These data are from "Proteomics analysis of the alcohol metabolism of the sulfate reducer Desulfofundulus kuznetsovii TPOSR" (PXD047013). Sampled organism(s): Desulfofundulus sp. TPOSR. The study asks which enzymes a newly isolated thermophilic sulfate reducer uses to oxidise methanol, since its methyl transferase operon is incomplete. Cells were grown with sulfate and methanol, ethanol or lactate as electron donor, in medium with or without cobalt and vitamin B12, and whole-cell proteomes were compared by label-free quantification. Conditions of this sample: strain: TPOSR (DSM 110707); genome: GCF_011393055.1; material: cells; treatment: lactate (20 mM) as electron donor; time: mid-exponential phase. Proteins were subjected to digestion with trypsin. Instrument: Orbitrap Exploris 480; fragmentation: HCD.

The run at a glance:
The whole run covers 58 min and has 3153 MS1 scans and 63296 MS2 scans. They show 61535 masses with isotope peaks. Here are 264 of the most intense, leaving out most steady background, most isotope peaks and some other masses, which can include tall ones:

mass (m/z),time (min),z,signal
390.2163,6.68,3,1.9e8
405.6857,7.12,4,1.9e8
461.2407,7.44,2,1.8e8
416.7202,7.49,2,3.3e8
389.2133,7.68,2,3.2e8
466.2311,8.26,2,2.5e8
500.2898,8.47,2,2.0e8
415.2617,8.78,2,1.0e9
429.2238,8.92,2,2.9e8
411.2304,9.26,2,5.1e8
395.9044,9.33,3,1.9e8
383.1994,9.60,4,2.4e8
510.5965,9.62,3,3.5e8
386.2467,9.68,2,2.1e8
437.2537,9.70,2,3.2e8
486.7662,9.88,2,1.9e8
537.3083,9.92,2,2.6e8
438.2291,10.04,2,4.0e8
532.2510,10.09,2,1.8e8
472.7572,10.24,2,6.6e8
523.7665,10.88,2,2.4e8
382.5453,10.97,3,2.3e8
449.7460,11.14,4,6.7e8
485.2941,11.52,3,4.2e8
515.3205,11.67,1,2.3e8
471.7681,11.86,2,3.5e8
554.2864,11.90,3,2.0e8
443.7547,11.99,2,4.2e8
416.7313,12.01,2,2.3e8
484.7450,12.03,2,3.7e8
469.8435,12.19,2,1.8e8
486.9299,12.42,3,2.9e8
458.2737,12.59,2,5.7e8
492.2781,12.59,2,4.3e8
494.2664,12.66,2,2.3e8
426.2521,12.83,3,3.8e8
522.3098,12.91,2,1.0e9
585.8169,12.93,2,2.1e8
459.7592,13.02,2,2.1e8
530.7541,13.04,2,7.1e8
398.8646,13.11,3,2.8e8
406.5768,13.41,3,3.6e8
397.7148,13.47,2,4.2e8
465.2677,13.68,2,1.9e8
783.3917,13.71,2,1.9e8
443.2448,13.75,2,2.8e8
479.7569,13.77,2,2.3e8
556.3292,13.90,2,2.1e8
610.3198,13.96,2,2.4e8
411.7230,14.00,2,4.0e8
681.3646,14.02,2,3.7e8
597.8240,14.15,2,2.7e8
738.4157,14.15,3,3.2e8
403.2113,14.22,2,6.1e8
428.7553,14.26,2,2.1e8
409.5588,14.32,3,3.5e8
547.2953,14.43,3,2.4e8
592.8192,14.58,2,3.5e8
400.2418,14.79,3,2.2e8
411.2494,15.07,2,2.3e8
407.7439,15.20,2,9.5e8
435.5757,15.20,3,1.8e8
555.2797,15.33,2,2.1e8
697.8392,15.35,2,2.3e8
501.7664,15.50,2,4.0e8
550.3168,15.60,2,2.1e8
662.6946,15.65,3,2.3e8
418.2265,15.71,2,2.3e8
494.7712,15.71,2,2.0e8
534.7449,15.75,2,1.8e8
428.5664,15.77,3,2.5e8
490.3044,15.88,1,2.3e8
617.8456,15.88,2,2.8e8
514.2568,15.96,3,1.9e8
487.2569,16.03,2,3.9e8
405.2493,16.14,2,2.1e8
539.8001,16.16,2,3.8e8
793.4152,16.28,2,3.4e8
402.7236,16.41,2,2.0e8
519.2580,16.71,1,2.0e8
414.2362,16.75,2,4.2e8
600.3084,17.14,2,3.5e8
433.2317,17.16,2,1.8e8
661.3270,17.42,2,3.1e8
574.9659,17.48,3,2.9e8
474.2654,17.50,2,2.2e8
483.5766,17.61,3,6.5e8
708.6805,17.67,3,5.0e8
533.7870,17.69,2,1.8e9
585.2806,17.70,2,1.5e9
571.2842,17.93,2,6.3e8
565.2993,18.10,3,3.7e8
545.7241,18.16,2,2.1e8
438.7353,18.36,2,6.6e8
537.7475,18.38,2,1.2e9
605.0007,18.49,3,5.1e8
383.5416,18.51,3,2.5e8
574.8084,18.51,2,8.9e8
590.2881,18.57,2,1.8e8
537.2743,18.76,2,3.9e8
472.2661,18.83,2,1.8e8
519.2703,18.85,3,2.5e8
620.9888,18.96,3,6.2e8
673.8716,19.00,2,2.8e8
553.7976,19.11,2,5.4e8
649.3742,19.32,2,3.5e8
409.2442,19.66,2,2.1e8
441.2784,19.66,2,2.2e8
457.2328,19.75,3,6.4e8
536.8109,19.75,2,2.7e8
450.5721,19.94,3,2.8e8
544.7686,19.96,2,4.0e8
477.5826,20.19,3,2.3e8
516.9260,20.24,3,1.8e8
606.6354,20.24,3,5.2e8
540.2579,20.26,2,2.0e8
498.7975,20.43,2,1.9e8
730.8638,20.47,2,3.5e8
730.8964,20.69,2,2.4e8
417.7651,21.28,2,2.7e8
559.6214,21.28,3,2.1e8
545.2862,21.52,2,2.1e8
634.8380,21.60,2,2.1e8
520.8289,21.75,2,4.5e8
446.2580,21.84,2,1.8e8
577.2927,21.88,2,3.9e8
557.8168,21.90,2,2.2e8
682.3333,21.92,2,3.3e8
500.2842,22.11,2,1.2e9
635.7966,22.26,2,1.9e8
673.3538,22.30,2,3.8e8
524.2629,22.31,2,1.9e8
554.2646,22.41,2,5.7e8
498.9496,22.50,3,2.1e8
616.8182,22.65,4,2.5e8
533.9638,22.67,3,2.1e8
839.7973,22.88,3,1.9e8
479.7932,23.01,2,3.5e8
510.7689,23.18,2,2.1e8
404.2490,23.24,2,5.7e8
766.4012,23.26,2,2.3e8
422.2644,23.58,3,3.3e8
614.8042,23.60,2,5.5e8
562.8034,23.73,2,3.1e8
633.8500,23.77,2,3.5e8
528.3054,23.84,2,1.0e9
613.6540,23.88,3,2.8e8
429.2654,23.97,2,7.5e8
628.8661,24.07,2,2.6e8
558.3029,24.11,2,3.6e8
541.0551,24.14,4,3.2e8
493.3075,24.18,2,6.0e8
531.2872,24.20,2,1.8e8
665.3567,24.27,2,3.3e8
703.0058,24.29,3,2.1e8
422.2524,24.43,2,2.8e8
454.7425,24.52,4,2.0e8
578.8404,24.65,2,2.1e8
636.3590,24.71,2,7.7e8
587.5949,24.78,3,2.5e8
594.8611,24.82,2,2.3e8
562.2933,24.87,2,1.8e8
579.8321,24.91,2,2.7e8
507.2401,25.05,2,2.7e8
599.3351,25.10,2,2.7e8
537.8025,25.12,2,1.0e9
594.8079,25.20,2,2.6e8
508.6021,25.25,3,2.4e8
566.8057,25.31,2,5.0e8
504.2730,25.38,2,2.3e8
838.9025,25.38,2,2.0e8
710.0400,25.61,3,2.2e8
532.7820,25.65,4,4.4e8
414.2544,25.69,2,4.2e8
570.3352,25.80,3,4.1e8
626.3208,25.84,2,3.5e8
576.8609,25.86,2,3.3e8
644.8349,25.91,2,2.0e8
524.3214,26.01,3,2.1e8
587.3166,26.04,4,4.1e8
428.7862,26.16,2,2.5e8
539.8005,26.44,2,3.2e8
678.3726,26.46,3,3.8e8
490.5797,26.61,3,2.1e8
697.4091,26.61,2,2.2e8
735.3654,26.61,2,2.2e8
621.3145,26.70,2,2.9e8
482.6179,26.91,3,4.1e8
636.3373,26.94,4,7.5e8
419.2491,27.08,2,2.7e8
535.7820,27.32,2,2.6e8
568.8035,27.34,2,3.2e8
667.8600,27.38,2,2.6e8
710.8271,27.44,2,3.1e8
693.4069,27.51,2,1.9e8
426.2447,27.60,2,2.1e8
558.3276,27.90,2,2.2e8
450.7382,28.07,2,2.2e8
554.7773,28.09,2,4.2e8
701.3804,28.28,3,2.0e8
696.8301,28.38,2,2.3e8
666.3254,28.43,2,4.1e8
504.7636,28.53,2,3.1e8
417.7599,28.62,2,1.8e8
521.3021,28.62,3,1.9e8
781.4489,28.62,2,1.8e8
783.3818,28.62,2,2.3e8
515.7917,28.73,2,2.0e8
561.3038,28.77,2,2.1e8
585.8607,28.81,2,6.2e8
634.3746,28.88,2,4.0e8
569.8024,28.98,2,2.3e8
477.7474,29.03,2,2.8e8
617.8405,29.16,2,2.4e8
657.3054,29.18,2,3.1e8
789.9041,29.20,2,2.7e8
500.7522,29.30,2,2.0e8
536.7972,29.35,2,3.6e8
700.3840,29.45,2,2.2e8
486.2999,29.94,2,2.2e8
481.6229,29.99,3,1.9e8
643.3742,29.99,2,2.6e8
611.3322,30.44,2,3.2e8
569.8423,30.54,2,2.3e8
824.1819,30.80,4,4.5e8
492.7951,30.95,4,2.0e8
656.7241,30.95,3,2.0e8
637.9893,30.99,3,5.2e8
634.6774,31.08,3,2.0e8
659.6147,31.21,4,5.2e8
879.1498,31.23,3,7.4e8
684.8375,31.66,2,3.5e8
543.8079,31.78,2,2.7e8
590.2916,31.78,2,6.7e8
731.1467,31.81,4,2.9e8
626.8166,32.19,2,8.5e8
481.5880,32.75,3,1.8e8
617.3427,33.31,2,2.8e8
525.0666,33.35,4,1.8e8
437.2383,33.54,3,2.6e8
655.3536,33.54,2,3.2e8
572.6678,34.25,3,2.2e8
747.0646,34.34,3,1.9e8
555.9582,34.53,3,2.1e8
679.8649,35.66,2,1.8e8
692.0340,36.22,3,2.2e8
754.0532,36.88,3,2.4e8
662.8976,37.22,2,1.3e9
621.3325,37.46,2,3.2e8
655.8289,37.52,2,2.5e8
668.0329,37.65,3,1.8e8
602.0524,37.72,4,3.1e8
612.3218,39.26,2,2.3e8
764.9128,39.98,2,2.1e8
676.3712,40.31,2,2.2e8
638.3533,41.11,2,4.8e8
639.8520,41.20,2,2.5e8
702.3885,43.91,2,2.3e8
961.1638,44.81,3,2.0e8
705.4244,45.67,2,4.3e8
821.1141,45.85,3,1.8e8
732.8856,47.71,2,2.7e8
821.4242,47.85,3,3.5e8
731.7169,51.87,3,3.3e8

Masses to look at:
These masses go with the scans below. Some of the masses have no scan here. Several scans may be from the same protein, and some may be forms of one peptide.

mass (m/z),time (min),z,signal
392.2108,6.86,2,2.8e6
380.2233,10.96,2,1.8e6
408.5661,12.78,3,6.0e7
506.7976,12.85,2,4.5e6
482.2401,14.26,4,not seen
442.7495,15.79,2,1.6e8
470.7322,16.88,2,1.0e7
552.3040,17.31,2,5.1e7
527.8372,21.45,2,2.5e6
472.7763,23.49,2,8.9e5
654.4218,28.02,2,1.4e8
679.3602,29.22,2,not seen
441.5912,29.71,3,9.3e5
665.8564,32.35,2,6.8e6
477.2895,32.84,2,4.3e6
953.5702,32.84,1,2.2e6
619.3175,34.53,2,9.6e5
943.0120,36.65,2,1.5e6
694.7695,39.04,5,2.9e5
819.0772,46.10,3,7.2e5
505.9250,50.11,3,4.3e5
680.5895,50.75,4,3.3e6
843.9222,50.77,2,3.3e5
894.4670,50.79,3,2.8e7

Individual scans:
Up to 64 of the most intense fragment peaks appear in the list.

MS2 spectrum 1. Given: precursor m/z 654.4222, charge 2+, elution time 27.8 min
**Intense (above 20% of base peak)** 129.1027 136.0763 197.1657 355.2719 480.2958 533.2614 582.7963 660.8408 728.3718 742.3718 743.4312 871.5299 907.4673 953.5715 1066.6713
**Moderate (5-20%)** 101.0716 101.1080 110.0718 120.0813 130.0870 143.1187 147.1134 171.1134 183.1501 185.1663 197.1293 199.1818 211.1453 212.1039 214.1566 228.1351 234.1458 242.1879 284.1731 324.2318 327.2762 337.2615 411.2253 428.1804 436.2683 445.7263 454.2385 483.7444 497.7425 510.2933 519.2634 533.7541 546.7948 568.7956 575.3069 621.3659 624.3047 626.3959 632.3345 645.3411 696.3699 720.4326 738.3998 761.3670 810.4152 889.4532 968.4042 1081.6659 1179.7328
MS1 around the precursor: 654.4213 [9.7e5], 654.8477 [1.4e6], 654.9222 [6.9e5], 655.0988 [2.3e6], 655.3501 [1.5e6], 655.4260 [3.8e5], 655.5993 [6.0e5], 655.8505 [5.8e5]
Ranked matches: {"KILPIPAIEVSK": 0.99}
Source protein: a variant or close relative of 2-oxoglutarate ferredoxin oxidoreductase subunit gamma (SAMN02745219_02102, A0A1M6HU81, Desulfofundulus thermosubterraneus)
Ions assigned: a1 at 101.1080, y1-H2O at 129.1027, y1-NH3 at 130.0870, y1 at 147.1134, y2 at 234.1458, b2 at 242.1879, internal ILP at 324.2318, a3 at 327.2762, b3-H2O at 337.2615, b3 at 355.2719, internal PAIE at 411.2253, internal PAIEV at 510.2933, internal PIPAIE at 621.3659, y7 at 743.4312, y9 at 953.5715, y11 at 1179.7328

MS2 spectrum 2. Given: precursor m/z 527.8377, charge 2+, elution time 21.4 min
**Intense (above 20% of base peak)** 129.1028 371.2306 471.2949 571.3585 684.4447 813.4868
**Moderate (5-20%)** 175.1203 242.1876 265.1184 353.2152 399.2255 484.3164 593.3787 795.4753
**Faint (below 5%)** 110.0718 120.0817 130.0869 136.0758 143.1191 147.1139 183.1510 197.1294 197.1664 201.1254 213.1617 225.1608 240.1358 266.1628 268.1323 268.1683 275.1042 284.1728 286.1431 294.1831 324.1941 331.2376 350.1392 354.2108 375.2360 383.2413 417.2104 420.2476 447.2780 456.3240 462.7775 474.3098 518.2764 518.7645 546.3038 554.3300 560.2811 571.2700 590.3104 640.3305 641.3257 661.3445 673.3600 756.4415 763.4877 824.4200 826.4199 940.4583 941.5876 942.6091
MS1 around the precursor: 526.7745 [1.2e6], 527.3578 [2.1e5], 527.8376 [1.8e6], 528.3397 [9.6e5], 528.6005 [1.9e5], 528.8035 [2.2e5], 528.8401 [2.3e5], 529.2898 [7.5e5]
Ranked matches: {"LKELPVSLR": 0.99}
Source protein: Fic family protein (SAMN02745219_02034, A0A1M6HL72, Desulfofundulus thermosubterraneus)
Ions assigned: y1 at 175.1203, internal PV at 197.1294, internal SL at 201.1254, b2-NH3 at 225.1608, b2 at 242.1876, b3 at 371.2306, y3 at 375.2360, a4 at 456.3240, y8-NH3^2 at 462.7775, y8^2 at 471.2949, y4 at 474.3098, b4 at 484.3164, y5-NH3 at 554.3300, y5 at 571.3585, y6 at 684.4447, y7-H2O at 795.4753, y7 at 813.4868, y8 at 941.5876

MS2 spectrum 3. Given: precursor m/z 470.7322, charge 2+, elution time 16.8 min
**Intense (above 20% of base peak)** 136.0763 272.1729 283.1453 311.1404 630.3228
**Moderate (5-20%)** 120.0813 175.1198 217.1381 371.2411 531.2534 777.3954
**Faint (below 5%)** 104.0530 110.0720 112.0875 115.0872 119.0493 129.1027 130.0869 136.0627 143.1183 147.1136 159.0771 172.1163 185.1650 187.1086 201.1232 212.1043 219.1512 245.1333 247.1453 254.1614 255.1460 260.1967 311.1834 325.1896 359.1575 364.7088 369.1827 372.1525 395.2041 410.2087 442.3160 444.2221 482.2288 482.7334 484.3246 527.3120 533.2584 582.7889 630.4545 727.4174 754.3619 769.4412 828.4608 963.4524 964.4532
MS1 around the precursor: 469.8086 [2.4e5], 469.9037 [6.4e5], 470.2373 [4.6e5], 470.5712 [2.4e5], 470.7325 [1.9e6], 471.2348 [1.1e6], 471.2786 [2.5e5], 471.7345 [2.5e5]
Ranked matches: {"YFVSGDPR": 0.99}
Source protein: Glutamate racemase (murI, A0A1M6J020, Desulfofundulus thermosubterraneus)
Ions assigned: R-NH3 immonium at 112.0875, F immonium at 120.0813, Y immonium at 136.0763, y1 at 175.1198, internal VS at 187.1086, internal FV-CO at 219.1512, internal FV at 247.1453, y2-H2O at 254.1614, y2-NH3 at 255.1460, y2 at 272.1729, a2 at 283.1453, b2 at 311.1404, internal VSGD at 359.1575, b3 at 410.2087, y4 at 444.2221, y5 at 531.2534, y6 at 630.3228, y7 at 777.3954

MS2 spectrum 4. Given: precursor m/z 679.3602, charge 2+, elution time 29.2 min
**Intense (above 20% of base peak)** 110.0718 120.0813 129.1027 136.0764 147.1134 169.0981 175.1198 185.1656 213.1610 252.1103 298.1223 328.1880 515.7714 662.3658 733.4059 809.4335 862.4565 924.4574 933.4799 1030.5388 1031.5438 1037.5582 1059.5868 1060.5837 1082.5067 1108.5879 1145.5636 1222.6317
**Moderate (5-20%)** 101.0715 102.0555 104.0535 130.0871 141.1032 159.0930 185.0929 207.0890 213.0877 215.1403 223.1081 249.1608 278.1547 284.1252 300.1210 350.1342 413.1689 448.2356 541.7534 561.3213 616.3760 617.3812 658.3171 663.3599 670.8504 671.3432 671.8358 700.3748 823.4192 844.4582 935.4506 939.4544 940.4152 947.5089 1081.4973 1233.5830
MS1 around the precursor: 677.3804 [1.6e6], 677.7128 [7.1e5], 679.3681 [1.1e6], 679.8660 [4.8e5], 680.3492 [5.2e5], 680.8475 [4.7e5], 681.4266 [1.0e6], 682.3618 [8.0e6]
Ranked matches: {"LVDPAEATIMAAR": 0.90}
Source protein: Glutamate racemase (murI, A0A1M6J020, Desulfofundulus thermosubterraneus)
Ions assigned: E immonium at 102.0555, M immonium at 104.0535, y1 at 175.1198, a2 at 185.1656, b2 at 213.1610, internal DPA at 284.1252, b3 at 328.1880, internal DPAE at 413.1689, y4 at 448.2356, y10^2 at 515.7714, y5 at 561.3213, y6 at 662.3658, p-NH3^2 at 670.8504, y7 at 733.4059, y8 at 862.4565, y9 at 933.4799, y10 at 1030.5388, y10 13C at 1031.5438, y11 at 1145.5636

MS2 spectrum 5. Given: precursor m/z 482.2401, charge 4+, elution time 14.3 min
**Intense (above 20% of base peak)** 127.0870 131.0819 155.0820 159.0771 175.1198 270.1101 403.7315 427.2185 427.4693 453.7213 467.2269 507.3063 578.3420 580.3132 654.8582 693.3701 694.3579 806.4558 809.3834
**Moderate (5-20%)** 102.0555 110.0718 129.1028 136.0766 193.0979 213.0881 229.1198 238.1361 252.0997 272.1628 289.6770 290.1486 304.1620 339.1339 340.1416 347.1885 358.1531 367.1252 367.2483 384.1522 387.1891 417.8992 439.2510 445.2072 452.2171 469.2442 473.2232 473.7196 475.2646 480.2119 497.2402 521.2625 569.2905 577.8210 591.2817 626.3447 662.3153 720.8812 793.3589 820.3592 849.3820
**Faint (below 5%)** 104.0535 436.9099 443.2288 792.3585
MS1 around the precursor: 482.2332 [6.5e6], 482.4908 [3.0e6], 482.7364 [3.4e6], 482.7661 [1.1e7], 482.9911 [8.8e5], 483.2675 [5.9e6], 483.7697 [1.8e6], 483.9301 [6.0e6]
Ranked matches: {"GYHEMGPIRPPSEGKDR": 0.99}
Source protein: Radical SAM superfamily protein (SAMN02745219_00382, A0A1M6BBW2, Desulfofundulus thermosubterraneus)
Ions assigned: E immonium at 102.0555, M immonium at 104.0535, H immonium at 110.0718, Y immonium at 136.0766, y1 at 175.1198, a2 at 193.0979, y4^2 at 238.1361, y2 at 290.1486, b3-H2O at 340.1416, b3 at 358.1531, y11^3 at 417.8992, y15^4 at 427.2185, y15^4 13C at 427.4693, y12^3 at 436.9099, y8^2 at 443.2288, y4 at 475.2646, y15^3 at 569.2905, y10^2 at 577.8210, y11^2 at 626.3447, y12^2 at 654.8582
Likely interfering peptide: SAIDAGFKR [z=2] - b2 at 159.0771, b3 at 272.1628, b4 at 387.1891, y4 at 507.3063, y5 at 578.3420, b7 at 662.3153, y6 at 693.3701, y7 at 806.4558

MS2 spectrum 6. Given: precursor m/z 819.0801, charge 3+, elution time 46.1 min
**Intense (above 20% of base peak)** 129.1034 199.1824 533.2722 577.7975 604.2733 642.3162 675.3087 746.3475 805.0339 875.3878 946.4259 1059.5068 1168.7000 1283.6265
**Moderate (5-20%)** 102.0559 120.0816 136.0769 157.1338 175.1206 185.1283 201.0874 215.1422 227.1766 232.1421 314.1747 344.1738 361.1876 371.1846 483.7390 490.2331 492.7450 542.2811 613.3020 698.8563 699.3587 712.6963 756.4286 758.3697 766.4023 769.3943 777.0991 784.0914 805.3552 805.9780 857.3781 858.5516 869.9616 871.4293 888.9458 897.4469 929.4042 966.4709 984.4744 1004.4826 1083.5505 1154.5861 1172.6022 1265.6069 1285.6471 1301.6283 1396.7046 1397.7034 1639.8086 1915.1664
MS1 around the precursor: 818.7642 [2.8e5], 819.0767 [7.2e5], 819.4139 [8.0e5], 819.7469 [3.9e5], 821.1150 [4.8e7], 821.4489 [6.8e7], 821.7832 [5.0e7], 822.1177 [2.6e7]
Ranked matches: {"LAGEGGQGVQSVAEILAEAANEEGR": 0.50, "LAGEGGQGVQSVAEIIAEAANEEGR": 0.50}
Source protein: 2-oxoglutarate ferredoxin oxidoreductase subunit gamma (SAMN02745219_02102, A0A1M6HU81, Desulfofundulus thermosubterraneus)
Ions assigned for the first candidate: E immonium at 102.0559, a2 at 157.1338, y1 at 175.1206, b2 at 185.1283, internal IL-CO at 199.1824, internal AE at 201.0874, internal IL at 227.1766, y2 at 232.1421, internal AEI at 314.1747, y3 at 361.1876, y4 at 490.2331, y11-H2O^2 at 577.7975, y5 at 604.2733, b7 at 613.3020, y12-H2O^2 at 642.3162, y6 at 675.3087, y7 at 746.3475, b9 at 769.3943, y8-H2O at 857.3781, y8 at 875.3878, b10 at 897.4469, y9-NH3 at 929.4042, y9 at 946.4259, b11-H2O at 966.4709, b11 at 984.4744, y10 at 1059.5068, b12 at 1083.5505, b13 at 1154.5861, y11 at 1172.6022, b14-H2O at 1265.6069, b14 at 1283.6265, y12 at 1301.6283, b15 at 1396.7046, b15 13C at 1397.7034

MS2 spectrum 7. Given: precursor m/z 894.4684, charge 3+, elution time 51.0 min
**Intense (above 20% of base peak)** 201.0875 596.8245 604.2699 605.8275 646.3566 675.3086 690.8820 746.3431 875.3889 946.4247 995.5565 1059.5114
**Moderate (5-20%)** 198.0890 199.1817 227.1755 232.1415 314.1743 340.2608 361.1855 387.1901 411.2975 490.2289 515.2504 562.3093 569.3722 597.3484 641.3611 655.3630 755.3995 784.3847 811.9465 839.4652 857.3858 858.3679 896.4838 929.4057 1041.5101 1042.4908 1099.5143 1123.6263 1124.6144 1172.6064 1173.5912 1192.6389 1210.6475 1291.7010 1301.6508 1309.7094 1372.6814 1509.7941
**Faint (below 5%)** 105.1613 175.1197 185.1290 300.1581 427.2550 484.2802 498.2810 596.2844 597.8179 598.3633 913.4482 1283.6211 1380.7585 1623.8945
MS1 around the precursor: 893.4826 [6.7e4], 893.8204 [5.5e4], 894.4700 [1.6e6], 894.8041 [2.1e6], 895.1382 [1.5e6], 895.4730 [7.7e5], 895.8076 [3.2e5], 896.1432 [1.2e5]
Ranked matches: {"ILLAGEGGQGVQSVAEIIAEAANEEGR": 0.70, "ILLAGEGGQGVQSVAEILAEAANEEGR": 0.30}
Source protein: 2-oxoglutarate ferredoxin oxidoreductase subunit gamma (SAMN02745219_02102, A0A1M6HU81, Desulfofundulus thermosubterraneus)
Ions assigned for the first candidate: y1 at 175.1197, internal LA at 185.1290, a2 at 199.1817, internal AE at 201.0875, b2 at 227.1755, y2 at 232.1415, internal VAE at 300.1581, internal AEI at 314.1743, b3 at 340.2608, y3 at 361.1855, internal SVAE at 387.1901, b4 at 411.2975, internal AEII at 427.2550, y4 at 490.2289, y5 at 604.2699, y6 at 675.3086, y7 at 746.3431, b9 at 839.4652, y8-H2O at 857.3858, y8-NH3 at 858.3679, y8 at 875.3889, b10 at 896.4838, y18-NH3^2 at 913.4482, y9-NH3 at 929.4057, y9 at 946.4247, b11 at 995.5565, y10-H2O at 1041.5101, y10-NH3 at 1042.4908, y10 at 1059.5114, b12 at 1123.6263, y11 at 1172.6064, b13-H2O at 1192.6389, b13 at 1210.6475, y12-H2O at 1283.6211, b14-H2O at 1291.7010, y12 at 1301.6508, b14 at 1309.7094, y13 at 1372.6814, b15 at 1380.7585, b16 at 1509.7941

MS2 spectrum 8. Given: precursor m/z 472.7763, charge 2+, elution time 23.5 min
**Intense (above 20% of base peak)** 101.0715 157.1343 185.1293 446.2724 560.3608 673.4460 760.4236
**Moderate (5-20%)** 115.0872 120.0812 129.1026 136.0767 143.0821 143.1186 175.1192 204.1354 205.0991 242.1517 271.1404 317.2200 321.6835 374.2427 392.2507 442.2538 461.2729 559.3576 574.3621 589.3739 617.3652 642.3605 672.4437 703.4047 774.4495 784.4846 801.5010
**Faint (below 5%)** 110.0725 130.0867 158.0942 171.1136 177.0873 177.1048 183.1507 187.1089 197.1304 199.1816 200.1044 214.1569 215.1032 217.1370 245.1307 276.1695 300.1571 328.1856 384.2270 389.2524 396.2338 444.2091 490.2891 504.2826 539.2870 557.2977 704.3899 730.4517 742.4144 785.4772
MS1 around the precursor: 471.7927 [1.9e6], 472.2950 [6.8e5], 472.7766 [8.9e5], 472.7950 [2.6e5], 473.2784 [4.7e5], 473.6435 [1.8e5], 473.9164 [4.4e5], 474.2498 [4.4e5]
Ranked matches: {"AIGELSGLGK": 0.99}
Source protein: Fic family protein (SAMN02745219_02034, A0A1M6HL72, Desulfofundulus thermosubterraneus)
Ions assigned: y1-H2O at 129.1026, y1-NH3 at 130.0867, internal IG-CO at 143.1186, a2 at 157.1343, internal IG at 171.1136, b2 at 185.1293, y2-NH3 at 187.1089, y2 at 204.1354, a3 at 214.1569, b3 at 242.1517, internal IGE at 300.1571, y3 at 317.2200, y4 at 374.2427, y5 at 461.2729, y6 at 574.3621, y7 at 703.4047, y8-H2O at 742.4144, y8 at 760.4236
Likely interfering peptide: AAQLLGITR [z=2] - b2 at 143.0821, y1 at 175.1192, b3 at 271.1404, y2 at 276.1695, b4 at 384.2270, y3 at 389.2524, y4 at 446.2724, y5 at 559.3576, y6 at 672.4437

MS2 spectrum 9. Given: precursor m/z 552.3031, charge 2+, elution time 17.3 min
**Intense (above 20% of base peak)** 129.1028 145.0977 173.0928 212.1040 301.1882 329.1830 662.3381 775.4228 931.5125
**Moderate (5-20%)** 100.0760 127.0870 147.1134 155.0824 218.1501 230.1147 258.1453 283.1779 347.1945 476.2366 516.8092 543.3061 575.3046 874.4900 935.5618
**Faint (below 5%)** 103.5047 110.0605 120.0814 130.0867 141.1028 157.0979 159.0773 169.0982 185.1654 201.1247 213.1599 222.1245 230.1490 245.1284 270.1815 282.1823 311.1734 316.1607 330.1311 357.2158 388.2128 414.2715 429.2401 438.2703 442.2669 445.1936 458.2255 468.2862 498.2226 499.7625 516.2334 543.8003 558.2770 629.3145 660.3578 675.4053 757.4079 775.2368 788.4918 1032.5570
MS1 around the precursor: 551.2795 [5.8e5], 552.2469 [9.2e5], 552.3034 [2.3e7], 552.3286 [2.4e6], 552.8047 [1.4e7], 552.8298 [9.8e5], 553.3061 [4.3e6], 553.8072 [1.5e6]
Ranked matches: {"ATGVISVEEAK": 0.99}
Source protein: 2-oxoglutarate ferredoxin oxidoreductase subunit gamma (SAMN02745219_02102, A0A1M6HU81, Desulfofundulus thermosubterraneus)
Ions assigned: y1-H2O at 129.1028, y1-NH3 at 130.0867, a2 at 145.0977, y1 at 147.1134, b2-H2O at 155.0824, internal GV at 157.0979, internal TG at 159.0773, b2 at 173.0928, internal VI-CO at 185.1654, y2-NH3 at 201.1247, b3-H2O at 212.1040, internal VI at 213.1599, y2 at 218.1501, b3 at 230.1147, internal TGV at 258.1453, internal GVI at 270.1815, a4 at 301.1882, b4-H2O at 311.1734, b4 at 329.1830, internal EEA at 330.1311, y3 at 347.1945, internal GVIS at 357.2158, y7^2 at 388.2128, a5 at 414.2715, y8-NH3^2 at 429.2401, b5 at 442.2669, internal SVEE at 445.1936, y4-H2O at 458.2255, y4 at 476.2366, y5-NH3 at 558.2770, y5 at 575.3046, y6 at 662.3381, b8 at 757.4079, y7 at 775.4228, y8 at 874.4900, y9 at 931.5125, y10 at 1032.5570

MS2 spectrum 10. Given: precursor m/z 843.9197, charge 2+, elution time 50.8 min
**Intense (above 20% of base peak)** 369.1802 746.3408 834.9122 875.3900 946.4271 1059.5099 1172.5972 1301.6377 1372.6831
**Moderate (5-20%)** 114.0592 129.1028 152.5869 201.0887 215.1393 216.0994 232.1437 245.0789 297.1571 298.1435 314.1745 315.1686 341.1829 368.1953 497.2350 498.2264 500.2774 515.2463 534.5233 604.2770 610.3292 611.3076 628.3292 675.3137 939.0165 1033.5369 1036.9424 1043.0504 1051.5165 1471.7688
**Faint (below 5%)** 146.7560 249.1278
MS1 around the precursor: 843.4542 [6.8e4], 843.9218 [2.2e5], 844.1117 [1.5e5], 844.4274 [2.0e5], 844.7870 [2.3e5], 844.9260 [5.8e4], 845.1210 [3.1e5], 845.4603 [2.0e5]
Ranked matches: {"QSVAEILAEAANEEGR": 0.50, "QSVAEIIAEAANEEGR": 0.50}
Source protein: 2-oxoglutarate ferredoxin oxidoreductase subunit gamma (SAMN02745219_02102, A0A1M6HU81, Desulfofundulus thermosubterraneus)
Ions assigned for the first candidate: internal AE at 201.0887, b2 at 216.0994, y2 at 232.1437, b3-H2O at 297.1571, b3-NH3 at 298.1435, internal AEI at 314.1745, b3 at 315.1686, b4-H2O at 368.1953, b4-NH3 at 369.1802, b5-H2O at 497.2350, b5-NH3 at 498.2264, b5 at 515.2463, y5 at 604.2770, b6-H2O at 610.3292, b6-NH3 at 611.3076, b6 at 628.3292, y6 at 675.3137, y7 at 746.3408, p-H2O^2 at 834.9122, y8 at 875.3900, y9 at 946.4271, y10 at 1059.5099, y11 at 1172.5972, y12 at 1301.6377, y13 at 1372.6831, y14 at 1471.7688

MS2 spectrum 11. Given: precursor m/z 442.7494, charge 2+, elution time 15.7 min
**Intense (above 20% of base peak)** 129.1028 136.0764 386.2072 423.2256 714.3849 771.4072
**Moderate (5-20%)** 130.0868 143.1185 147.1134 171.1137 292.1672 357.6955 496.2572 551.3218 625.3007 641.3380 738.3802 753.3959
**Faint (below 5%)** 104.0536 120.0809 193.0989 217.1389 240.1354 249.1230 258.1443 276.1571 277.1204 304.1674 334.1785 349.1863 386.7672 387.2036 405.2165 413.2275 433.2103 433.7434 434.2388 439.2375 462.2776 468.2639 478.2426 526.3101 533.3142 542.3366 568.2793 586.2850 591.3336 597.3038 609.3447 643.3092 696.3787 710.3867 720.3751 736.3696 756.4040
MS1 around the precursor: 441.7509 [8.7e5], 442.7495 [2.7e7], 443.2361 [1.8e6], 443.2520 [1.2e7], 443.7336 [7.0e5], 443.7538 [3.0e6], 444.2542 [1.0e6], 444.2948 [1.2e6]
Ranked matches: {"LGYKFEK": 0.99}
Source protein: 2-oxoglutarate ferredoxin oxidoreductase subunit gamma (SAMN02745219_02102, A0A1M6HU81, Desulfofundulus thermosubterraneus)
Ions assigned: F immonium at 120.0809, y1-H2O at 129.1028, y1-NH3 at 130.0868, Y immonium at 136.0764, a2 at 143.1185, y1 at 147.1134, b2 at 171.1137, internal FE-CO at 249.1230, y2-H2O at 258.1443, y2 at 276.1571, internal FE at 277.1204, internal YK at 292.1672, b3 at 334.1785, y5-NH3^2 at 349.1863, y5^2 at 357.6955, y6^2 at 386.2072, y3-H2O at 405.2165, y3 at 423.2256, p-H2O^2 at 433.7434, p-NH3^2 at 434.2388, internal YKF at 439.2375, b4 at 462.2776, internal GYKF at 496.2572, y4-H2O at 533.3142, y4 at 551.3218, internal YKFE at 568.2793, b5-H2O at 591.3336, b5 at 609.3447, y5-H2O at 696.3787, a6 at 710.3867, y5 at 714.3849, b6-H2O at 720.3751, b6 at 738.3802, y6-H2O at 753.3959, y6 at 771.4072

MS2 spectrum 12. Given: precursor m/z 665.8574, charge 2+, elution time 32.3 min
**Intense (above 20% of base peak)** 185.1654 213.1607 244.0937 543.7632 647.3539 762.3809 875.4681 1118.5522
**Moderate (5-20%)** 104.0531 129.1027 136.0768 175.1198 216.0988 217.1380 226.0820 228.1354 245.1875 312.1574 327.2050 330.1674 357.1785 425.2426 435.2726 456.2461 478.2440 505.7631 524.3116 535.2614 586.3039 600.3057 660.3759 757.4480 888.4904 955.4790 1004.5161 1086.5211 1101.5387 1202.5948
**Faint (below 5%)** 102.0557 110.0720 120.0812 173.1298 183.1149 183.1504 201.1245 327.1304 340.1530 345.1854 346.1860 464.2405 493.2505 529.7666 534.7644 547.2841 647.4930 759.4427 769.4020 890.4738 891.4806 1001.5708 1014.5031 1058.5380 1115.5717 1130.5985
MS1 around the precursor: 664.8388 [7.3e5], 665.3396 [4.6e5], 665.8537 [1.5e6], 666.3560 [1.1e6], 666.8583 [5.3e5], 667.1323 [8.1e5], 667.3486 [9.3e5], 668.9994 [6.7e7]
Ranked matches: {"VLNEIDPDFIR": 0.99}
Source protein: Radical SAM superfamily protein (SAMN02745219_00382, A0A1M6BBW2, Desulfofundulus thermosubterraneus)
Ions assigned: E immonium at 102.0557, F immonium at 120.0812, y1 at 175.1198, a2 at 185.1654, b2 at 213.1607, internal NE-CO at 216.0988, internal NE-H2O at 226.0820, internal LN at 228.1354, internal NE at 244.0937, b3 at 327.2050, internal LNE at 357.1785, y3 at 435.2726, b4 at 456.2461, y5 at 647.3539, y6 at 762.3809, y7 at 875.4681, y8 at 1004.5161, y9 at 1118.5522

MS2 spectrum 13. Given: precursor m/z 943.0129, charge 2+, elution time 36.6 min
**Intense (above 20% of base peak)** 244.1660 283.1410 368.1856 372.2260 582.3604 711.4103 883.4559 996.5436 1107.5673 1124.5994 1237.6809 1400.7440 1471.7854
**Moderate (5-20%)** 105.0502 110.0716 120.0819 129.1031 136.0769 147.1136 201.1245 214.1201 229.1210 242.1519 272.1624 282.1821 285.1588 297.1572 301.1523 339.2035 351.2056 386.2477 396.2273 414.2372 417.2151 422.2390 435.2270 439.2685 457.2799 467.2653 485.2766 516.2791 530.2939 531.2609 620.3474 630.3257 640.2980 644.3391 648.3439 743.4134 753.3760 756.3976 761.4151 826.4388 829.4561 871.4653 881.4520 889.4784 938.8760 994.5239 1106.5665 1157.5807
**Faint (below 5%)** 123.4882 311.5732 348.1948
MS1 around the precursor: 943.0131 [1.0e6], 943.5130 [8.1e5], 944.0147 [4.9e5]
Ranked matches: {"GGVSIAYLQIGDEPIGAPK": 0.99}
Source protein: 2-oxoglutarate ferredoxin oxidoreductase subunit gamma (SAMN02745219_02102, A0A1M6HU81, Desulfofundulus thermosubterraneus)
Ions assigned: y1-H2O at 129.1031, Y immonium at 136.0769, y1 at 147.1136, internal SI at 201.1245, b3 at 214.1201, internal LQ at 242.1519, y2 at 244.1660, internal SIA at 272.1624, b4-H2O at 283.1410, b4 at 301.1523, internal PIGA at 339.2035, internal IAY at 348.1948, y4 at 372.2260, b5-H2O at 396.2273, b5 at 414.2372, internal SIAY at 435.2270, a6 at 457.2799, b6-H2O at 467.2653, b6 at 485.2766, y6 at 582.3604, a7 at 620.3474, b7-H2O at 630.3257, b7 at 648.3439, y7 at 711.4103, b8-H2O at 743.4134, b8 at 761.4151, y8 at 826.4388, b9-H2O at 871.4653, y9 at 883.4559, b9 at 889.4784, y10 at 996.5436, y11-NH3 at 1107.5673, y11 at 1124.5994, b12-NH3 at 1157.5807, y12 at 1237.6809, y13 at 1400.7440, y14 at 1471.7854

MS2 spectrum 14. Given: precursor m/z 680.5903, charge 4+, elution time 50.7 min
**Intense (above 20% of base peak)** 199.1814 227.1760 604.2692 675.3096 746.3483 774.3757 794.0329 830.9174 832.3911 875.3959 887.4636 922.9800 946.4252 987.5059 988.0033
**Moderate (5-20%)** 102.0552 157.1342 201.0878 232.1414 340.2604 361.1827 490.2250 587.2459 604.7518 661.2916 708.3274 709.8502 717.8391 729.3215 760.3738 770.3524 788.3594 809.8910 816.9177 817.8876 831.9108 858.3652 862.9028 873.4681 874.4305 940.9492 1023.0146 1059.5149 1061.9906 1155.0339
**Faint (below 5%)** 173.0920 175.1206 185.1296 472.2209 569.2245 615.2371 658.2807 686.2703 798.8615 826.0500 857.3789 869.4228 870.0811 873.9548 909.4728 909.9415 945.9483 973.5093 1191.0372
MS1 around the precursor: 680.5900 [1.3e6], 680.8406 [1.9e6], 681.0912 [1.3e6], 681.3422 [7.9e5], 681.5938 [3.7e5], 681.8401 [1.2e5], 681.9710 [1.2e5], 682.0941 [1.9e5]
Ranked matches: {"ILLAGEGGQGVQSVAEILAEAANEEGR plus a calcium ion in place of two protons (+37.947 Da), site not determined": 0.45, "ILLAGEGGQGVQSVAEIIAEAANEEGR and a calcium ion in place of two protons (+37.947 Da), position not fixed by the fragments": 0.45}
Source protein: 2-oxoglutarate ferredoxin oxidoreductase subunit gamma (SAMN02745219_02102, A0A1M6HU81, Desulfofundulus thermosubterraneus)
Ions assigned for the first candidate: E immonium at 102.0552, y1 at 175.1206, a2 at 199.1814, b2 at 227.1760, y2 at 232.1414, b3 at 340.2604, y3 at 361.1827, y4-H2O at 472.2209, y4 at 490.2250, y5-NH3 at 587.2459, y5 at 604.2692, y6-NH3 at 658.2807, y12-H2O^2 at 661.2916, y6 at 675.3096, y7-NH3 at 729.3215, y7 at 746.3483, y15^2 at 798.8615, y8-H2O at 857.3789, y8-NH3 at 858.3652, y16^2 at 862.9028, y8 at 875.3959, y18^2 at 940.9492, y9 at 946.4252, y10 at 1059.5149, y21^2 at 1061.9906, y23^2 at 1155.0339

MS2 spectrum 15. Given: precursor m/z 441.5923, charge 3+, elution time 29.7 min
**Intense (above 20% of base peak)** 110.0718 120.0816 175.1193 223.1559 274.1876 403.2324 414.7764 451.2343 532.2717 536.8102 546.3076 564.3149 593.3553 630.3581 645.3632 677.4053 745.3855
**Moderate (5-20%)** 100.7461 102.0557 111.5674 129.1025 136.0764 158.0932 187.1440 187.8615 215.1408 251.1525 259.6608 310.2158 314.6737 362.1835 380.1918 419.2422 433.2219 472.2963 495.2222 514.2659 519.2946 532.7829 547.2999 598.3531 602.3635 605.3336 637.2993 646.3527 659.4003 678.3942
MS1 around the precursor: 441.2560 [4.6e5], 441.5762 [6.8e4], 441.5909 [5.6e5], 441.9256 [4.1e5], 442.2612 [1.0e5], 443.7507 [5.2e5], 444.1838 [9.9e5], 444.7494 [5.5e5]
Ranked matches: {"ELHALLLEEVR isolated at M+1": 0.99}
Source protein: Fic family protein (SAMN02745219_02034, A0A1M6HL72, Desulfofundulus thermosubterraneus)
Ions assigned: a1 at 102.0557, H immonium at 110.0718, y1-NH3 at 158.0932, y1 at 175.1193, a2 at 215.1408, internal LH-CO at 223.1559, internal LH at 251.1525, y2 at 274.1876, y5-NH3^2 at 314.6737, b3-H2O at 362.1835, b3 at 380.1918, y3 at 403.2324, b4-H2O at 433.2219, b4 at 451.2343, y4-H2O at 514.2659, y4 at 532.2717, b5-H2O at 546.3076, b5 at 564.3149, y5 at 645.3632, b6-H2O at 659.4003, b6 at 677.4053

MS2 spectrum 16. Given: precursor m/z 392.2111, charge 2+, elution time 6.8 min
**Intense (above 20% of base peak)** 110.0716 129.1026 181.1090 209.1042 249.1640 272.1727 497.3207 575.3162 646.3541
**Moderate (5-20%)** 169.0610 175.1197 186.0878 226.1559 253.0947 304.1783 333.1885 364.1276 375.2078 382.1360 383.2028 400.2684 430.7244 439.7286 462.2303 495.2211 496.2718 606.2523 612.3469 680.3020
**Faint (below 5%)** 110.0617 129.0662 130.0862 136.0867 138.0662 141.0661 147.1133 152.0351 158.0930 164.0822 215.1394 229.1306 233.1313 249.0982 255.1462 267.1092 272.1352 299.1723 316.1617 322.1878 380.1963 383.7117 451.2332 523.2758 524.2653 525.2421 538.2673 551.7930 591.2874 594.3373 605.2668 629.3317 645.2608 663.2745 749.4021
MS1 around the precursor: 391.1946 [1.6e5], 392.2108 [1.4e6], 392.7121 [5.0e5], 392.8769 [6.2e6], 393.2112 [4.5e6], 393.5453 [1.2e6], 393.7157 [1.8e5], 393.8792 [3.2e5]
Ranked matches: {"HALESAR": 0.99}
Source protein: Radical SAM superfamily protein (SAMN02745219_00382, A0A1M6BBW2, Desulfofundulus thermosubterraneus)
Ions assigned: H immonium at 110.0716, y1-NH3 at 158.0930, y1 at 175.1197, a2 at 181.1090, b2 at 209.1042, y2-NH3 at 229.1306, b3-H2O at 304.1783, y3-NH3 at 316.1617, b3 at 322.1878, y3 at 333.1885, p-H2O^2 at 383.2028, b4 at 451.2332, y4 at 462.2303, b5 at 538.2673, y5 at 575.3162, b6-H2O at 591.2874, y6-NH3 at 629.3317, y6 at 646.3541

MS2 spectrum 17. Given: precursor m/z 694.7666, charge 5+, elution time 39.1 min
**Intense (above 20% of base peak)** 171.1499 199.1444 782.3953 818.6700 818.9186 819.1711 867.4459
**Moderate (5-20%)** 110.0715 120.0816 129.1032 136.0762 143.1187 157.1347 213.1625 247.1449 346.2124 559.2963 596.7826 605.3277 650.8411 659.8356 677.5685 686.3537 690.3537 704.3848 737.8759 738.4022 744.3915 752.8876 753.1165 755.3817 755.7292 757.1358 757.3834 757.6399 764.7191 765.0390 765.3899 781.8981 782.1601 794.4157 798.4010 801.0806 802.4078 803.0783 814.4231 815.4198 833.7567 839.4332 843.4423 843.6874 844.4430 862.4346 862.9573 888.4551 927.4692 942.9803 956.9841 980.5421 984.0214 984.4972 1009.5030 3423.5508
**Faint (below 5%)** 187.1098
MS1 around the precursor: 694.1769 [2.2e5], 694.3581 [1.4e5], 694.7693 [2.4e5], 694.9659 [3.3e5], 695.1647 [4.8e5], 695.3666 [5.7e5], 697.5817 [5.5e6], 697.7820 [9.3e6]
Ranked matches: unassigned

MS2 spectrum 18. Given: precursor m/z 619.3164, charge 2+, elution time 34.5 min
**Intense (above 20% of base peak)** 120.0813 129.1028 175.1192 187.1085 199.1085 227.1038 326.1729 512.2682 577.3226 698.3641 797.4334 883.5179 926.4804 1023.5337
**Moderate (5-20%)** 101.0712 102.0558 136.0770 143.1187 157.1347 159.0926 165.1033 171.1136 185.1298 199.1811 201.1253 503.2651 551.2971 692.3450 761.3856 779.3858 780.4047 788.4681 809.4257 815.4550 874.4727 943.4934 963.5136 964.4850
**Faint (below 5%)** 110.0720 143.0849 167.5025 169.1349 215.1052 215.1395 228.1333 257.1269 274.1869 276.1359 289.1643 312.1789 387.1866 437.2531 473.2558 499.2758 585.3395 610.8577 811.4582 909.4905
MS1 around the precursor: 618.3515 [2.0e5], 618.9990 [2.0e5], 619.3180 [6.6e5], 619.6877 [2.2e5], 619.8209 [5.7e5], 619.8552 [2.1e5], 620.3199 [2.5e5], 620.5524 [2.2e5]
Ranked matches: {"DVPEVFNYVR": 0.99}
Source protein: Fic family protein (SAMN02745219_02034, A0A1M6HL72, Desulfofundulus thermosubterraneus)
Ions assigned: E immonium at 102.0558, F immonium at 120.0813, Y immonium at 136.0770, y1 at 175.1192, a2 at 187.1085, internal PE-CO at 199.1085, b2 at 215.1052, internal PE at 227.1038, y2 at 274.1869, internal VPE at 326.1729, y3 at 437.2531, y8-H2O^2 at 503.2651, y8^2 at 512.2682, y4 at 551.2971, y5 at 698.3641, y6-NH3 at 780.4047, y6 at 797.4334, y7 at 926.4804, y8 at 1023.5337

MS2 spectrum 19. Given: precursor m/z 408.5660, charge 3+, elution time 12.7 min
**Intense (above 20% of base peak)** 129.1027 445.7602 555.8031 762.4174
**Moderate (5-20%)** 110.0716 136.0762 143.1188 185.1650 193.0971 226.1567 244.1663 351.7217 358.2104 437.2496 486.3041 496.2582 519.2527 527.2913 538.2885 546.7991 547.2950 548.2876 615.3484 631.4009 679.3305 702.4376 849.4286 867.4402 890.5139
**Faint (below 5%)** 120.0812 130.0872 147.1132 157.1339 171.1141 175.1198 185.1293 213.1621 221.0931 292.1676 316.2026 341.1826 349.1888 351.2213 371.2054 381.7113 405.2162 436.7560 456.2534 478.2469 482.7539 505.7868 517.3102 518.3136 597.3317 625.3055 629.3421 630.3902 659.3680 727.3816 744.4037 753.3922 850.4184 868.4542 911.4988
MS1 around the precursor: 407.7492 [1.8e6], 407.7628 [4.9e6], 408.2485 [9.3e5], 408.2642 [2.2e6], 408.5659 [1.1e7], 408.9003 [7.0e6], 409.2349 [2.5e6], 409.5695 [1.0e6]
Relative to scan 11, the neutral mass is about 339.19 Da heavier. Recurring here: scan 11's b2 and y1. Shifted by that mass, divided by the ion's charge: that scan's y2 to 615.3484 (y5 here), y3 to 762.4174 (y6 here), y4 to 890.5139 (y7 here), y5^2 to 527.2913 (y8^2 here), y6^2 to 555.8031 (y9^2 here).
Ranked matches: {"LGYKFEKNPK": 0.99}
Source protein: 2-oxoglutarate ferredoxin oxidoreductase subunit gamma (SAMN02745219_02102, A0A1M6HU81, Desulfofundulus thermosubterraneus)
Ions assigned: F immonium at 120.0812, y1-H2O at 129.1027, y1-NH3 at 130.0872, Y immonium at 136.0762, a2 at 143.1188, y1 at 147.1132, b2 at 171.1141, internal GY-CO at 193.0971, internal GY at 221.0931, y2-H2O at 226.1567, y2 at 244.1663, internal YK at 292.1676, y3-NH3 at 341.1826, internal GYK at 349.1888, y3 at 358.2104, y6^2 at 381.7113, internal KFE at 405.2162, y7-H2O^2 at 436.7560, y7-NH3^2 at 437.2496, y7^2 at 445.7602, y4 at 486.3041, internal GYKF at 496.2582, y8^2 at 527.2913, y9-H2O^2 at 546.7991, y9-NH3^2 at 547.2950, y9^2 at 555.8031, y5-H2O at 597.3317, y5 at 615.3484, y6-H2O at 744.4037, y6 at 762.4174, y7 at 890.5139

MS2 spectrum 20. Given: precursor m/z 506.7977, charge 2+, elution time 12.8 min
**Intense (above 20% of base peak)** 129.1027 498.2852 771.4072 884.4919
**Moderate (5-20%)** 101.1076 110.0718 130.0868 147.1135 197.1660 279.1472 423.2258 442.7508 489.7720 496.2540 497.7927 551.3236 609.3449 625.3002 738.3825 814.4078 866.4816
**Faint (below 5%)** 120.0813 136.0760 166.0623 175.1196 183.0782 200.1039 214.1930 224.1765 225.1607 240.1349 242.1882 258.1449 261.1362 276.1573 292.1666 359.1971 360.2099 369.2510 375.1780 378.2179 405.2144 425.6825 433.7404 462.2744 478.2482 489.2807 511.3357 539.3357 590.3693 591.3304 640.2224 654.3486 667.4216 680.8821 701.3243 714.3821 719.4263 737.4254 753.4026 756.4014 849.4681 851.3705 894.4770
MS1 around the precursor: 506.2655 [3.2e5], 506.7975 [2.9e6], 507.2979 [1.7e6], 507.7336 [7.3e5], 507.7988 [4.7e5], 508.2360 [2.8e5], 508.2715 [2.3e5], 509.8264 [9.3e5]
Compared with scan 11, this peptide measures about 128.10 Da heavier. Shared peaks include that scan's y1, y2, y3, y4, y5 and y6. Shifted by that mass: scan 11's b3 to 462.2744 (b4 here), b4 to 590.3693 (b5 here), b6 to 866.4816 (b7 here).
Ranked matches: {"KLGYKFEK": 0.99}
Source protein: 2-oxoglutarate ferredoxin oxidoreductase subunit gamma (SAMN02745219_02102, A0A1M6HU81, Desulfofundulus thermosubterraneus)
Ions assigned: a1 at 101.1076, F immonium at 120.0813, y1-H2O at 129.1027, y1-NH3 at 130.0868, Y immonium at 136.0760, y1 at 147.1135, a2 at 214.1930, b2-H2O at 224.1765, b2-NH3 at 225.1607, b2 at 242.1882, y2-H2O at 258.1449, y2 at 276.1573, internal YK at 292.1666, y3-H2O at 405.2144, y3 at 423.2258, b7^2 at 433.7404, y7^2 at 442.7508, b4 at 462.2744, internal GYKF at 496.2540, p-H2O^2 at 497.7927, p-NH3^2 at 498.2852, y4 at 551.3236, b5 at 590.3693, y5 at 714.3821, b6-H2O at 719.4263, y6-H2O at 753.4026, y6 at 771.4072, b7 at 866.4816, y7 at 884.4919

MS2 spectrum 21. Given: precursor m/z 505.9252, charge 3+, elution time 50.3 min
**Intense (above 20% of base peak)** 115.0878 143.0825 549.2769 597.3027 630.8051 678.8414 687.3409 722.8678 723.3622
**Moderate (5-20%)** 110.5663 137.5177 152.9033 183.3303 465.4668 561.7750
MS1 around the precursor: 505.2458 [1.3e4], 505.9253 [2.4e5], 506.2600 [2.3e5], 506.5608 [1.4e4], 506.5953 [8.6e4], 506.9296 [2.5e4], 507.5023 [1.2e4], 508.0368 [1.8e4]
Ranked matches: {"AALAEKDFHNTE[Methyl]R": 0.15, "AALAEKD[Methyl]FHNTER": 0.15, "another sequence or form": 0.70}
Source protein: PAS domain S-box-containing protein/diguanylate cyclase (GGDEF) domain-containing protein (SAMN02745219_03390, A0A1M6MBR5, Desulfofundulus thermosubterraneus), if the peptide is right
Ions assigned for the first candidate: a2 at 115.0878, b2 at 143.0825, b10^2 at 549.2769, y10^2 at 630.8051, y11-NH3^2 at 678.8414, y12^2 at 722.8678

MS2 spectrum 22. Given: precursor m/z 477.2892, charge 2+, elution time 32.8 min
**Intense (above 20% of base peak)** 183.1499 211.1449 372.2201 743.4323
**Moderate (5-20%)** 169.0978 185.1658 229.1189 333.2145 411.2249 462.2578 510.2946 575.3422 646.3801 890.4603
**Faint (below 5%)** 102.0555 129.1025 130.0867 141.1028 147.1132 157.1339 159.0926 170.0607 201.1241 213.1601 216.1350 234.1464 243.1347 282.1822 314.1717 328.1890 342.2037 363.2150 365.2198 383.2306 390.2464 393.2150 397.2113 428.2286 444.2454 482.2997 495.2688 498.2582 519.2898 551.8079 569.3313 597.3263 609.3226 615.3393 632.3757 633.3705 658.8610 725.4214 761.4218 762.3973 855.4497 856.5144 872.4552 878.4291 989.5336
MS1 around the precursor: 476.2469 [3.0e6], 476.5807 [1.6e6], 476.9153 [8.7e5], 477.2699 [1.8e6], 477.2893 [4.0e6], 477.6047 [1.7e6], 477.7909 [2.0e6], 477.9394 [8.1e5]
Relative to scan 1, the neutral mass is about 354.27 Da lighter. The peaks in common include that scan's y1, y2 and y7.
Ranked matches: {"PIPAIEVSK": 0.99}
Source protein: a variant or close relative of 2-oxoglutarate ferredoxin oxidoreductase subunit gamma (SAMN02745219_02102, A0A1M6HU81, Desulfofundulus thermosubterraneus)
Ions assigned: E immonium at 102.0555, y1-H2O at 129.1025, y1-NH3 at 130.0867, internal PA-CO at 141.1028, y1 at 147.1132, internal PA at 169.0978, a2 at 183.1499, internal EV-CO at 201.1241, b2 at 211.1449, y2-H2O at 216.1350, internal EV at 229.1189, y2 at 234.1464, internal IE at 243.1347, internal IPA at 282.1822, internal AIE at 314.1717, y3 at 333.2145, internal IEV at 342.2037, y7-H2O^2 at 363.2150, y7^2 at 372.2201, internal PAIE at 411.2249, y4-H2O at 444.2454, y4 at 462.2578, internal PAIEV at 510.2946, y5 at 575.3422, internal PAIEVS at 597.3263, y6 at 646.3801, y7-H2O at 725.4214, y7 at 743.4323, y8 at 856.5144

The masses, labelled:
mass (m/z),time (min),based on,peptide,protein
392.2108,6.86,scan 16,HALESAR,Radical SAM superfamily protein (A0A1M6BBW2)
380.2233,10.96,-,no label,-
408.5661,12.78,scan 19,LGYKFEKNPK,2-oxoglutarate ferredoxin oxidoreductase subunit gamma (A0A1M6HU81)
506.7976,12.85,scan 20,KLGYKFEK,2-oxoglutarate ferredoxin oxidoreductase subunit gamma (A0A1M6HU81)
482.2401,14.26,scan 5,GYHEMGPIRPPSEGKDR,Radical SAM superfamily protein (A0A1M6BBW2)
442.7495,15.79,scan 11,LGYKFEK,2-oxoglutarate ferredoxin oxidoreductase subunit gamma (A0A1M6HU81)
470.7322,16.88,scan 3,YFVSGDPR,murI
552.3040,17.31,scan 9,ATGVISVEEAK,2-oxoglutarate ferredoxin oxidoreductase subunit gamma (A0A1M6HU81)
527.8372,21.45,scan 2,LKELPVSLR,Fic family protein (A0A1M6HL72)
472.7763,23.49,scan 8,AIGELSGLGK,Fic family protein (A0A1M6HL72)
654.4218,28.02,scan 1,KILPIPAIEVSK,a variant or close relative of 2-oxoglutarate ferredoxin oxidoreductase subunit gamma (A0A1M6HU81)
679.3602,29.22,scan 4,LVDPAEATIMAAR,murI
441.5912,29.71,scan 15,ELHALLLEEVR isolated at M+1,Fic family protein (A0A1M6HL72)
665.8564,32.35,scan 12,VLNEIDPDFIR,Radical SAM superfamily protein (A0A1M6BBW2)
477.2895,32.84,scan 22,PIPAIEVSK,a variant or close relative of 2-oxoglutarate ferredoxin oxidoreductase subunit gamma (A0A1M6HU81)
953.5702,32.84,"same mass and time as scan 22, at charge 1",PIPAIEVSK,a variant or close relative of 2-oxoglutarate ferredoxin oxidoreductase subunit gamma (A0A1M6HU81)
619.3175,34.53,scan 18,DVPEVFNYVR,Fic family protein (A0A1M6HL72)
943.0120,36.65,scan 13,GGVSIAYLQIGDEPIGAPK,2-oxoglutarate ferredoxin oxidoreductase subunit gamma (A0A1M6HU81)
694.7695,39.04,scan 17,no label,-
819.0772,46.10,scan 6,LAGEGGQGVQSVAEILAEAANEEGR (I or L uncertain),2-oxoglutarate ferredoxin oxidoreductase subunit gamma (A0A1M6HU81)
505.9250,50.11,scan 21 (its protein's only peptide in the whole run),AALAEKDFHNTE[Methyl]R (only a guess),"PAS domain S-box-containing protein/diguanylate cyclase (GGDEF) domain-containing protein (A0A1M6MBR5), if the peptide is right (rests on one peptide)"
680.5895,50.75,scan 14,"ILLAGEGGQGVQSVAEILAEAANEEGR and a calcium ion in place of two protons (+37.947 Da), position not fixed by the fragments (I or L uncertain)",2-oxoglutarate ferredoxin oxidoreductase subunit gamma (A0A1M6HU81)
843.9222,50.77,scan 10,QSVAEILAEAANEEGR (I or L uncertain),2-oxoglutarate ferredoxin oxidoreductase subunit gamma (A0A1M6HU81)
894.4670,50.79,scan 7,ILLAGEGGQGVQSVAEIIAEAANEEGR (I or L uncertain),2-oxoglutarate ferredoxin oxidoreductase subunit gamma (A0A1M6HU81)

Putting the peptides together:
- Scans 1, 6, 7, 9, 10, 11, 13, 14, 19, 20 and 22: 11 peptides of 2-oxoglutarate ferredoxin oxidoreductase subunit gamma (SAMN02745219_02102, A0A1M6HU81, Desulfofundulus thermosubterraneus) or of its close relatives.
- Scans 2, 8, 15 and 18: 4 peptides of Fic family protein (SAMN02745219_02034, A0A1M6HL72, Desulfofundulus thermosubterraneus). These scans cover residues 48-57, 110-119, 128-136 and 140-150 of its 393 residues.
- Scans 3 and 4: 2 peptides of Glutamate racemase (murI, A0A1M6J020, Desulfofundulus thermosubterraneus). These scans cover residues 205-217 and 238-245 of its 268 residues.
- Scans 5, 12 and 16: 3 peptides of Radical SAM superfamily protein (SAMN02745219_00382, A0A1M6BBW2, Desulfofundulus thermosubterraneus). These scans cover residues 11-27 and 250-267 of its 408 residues.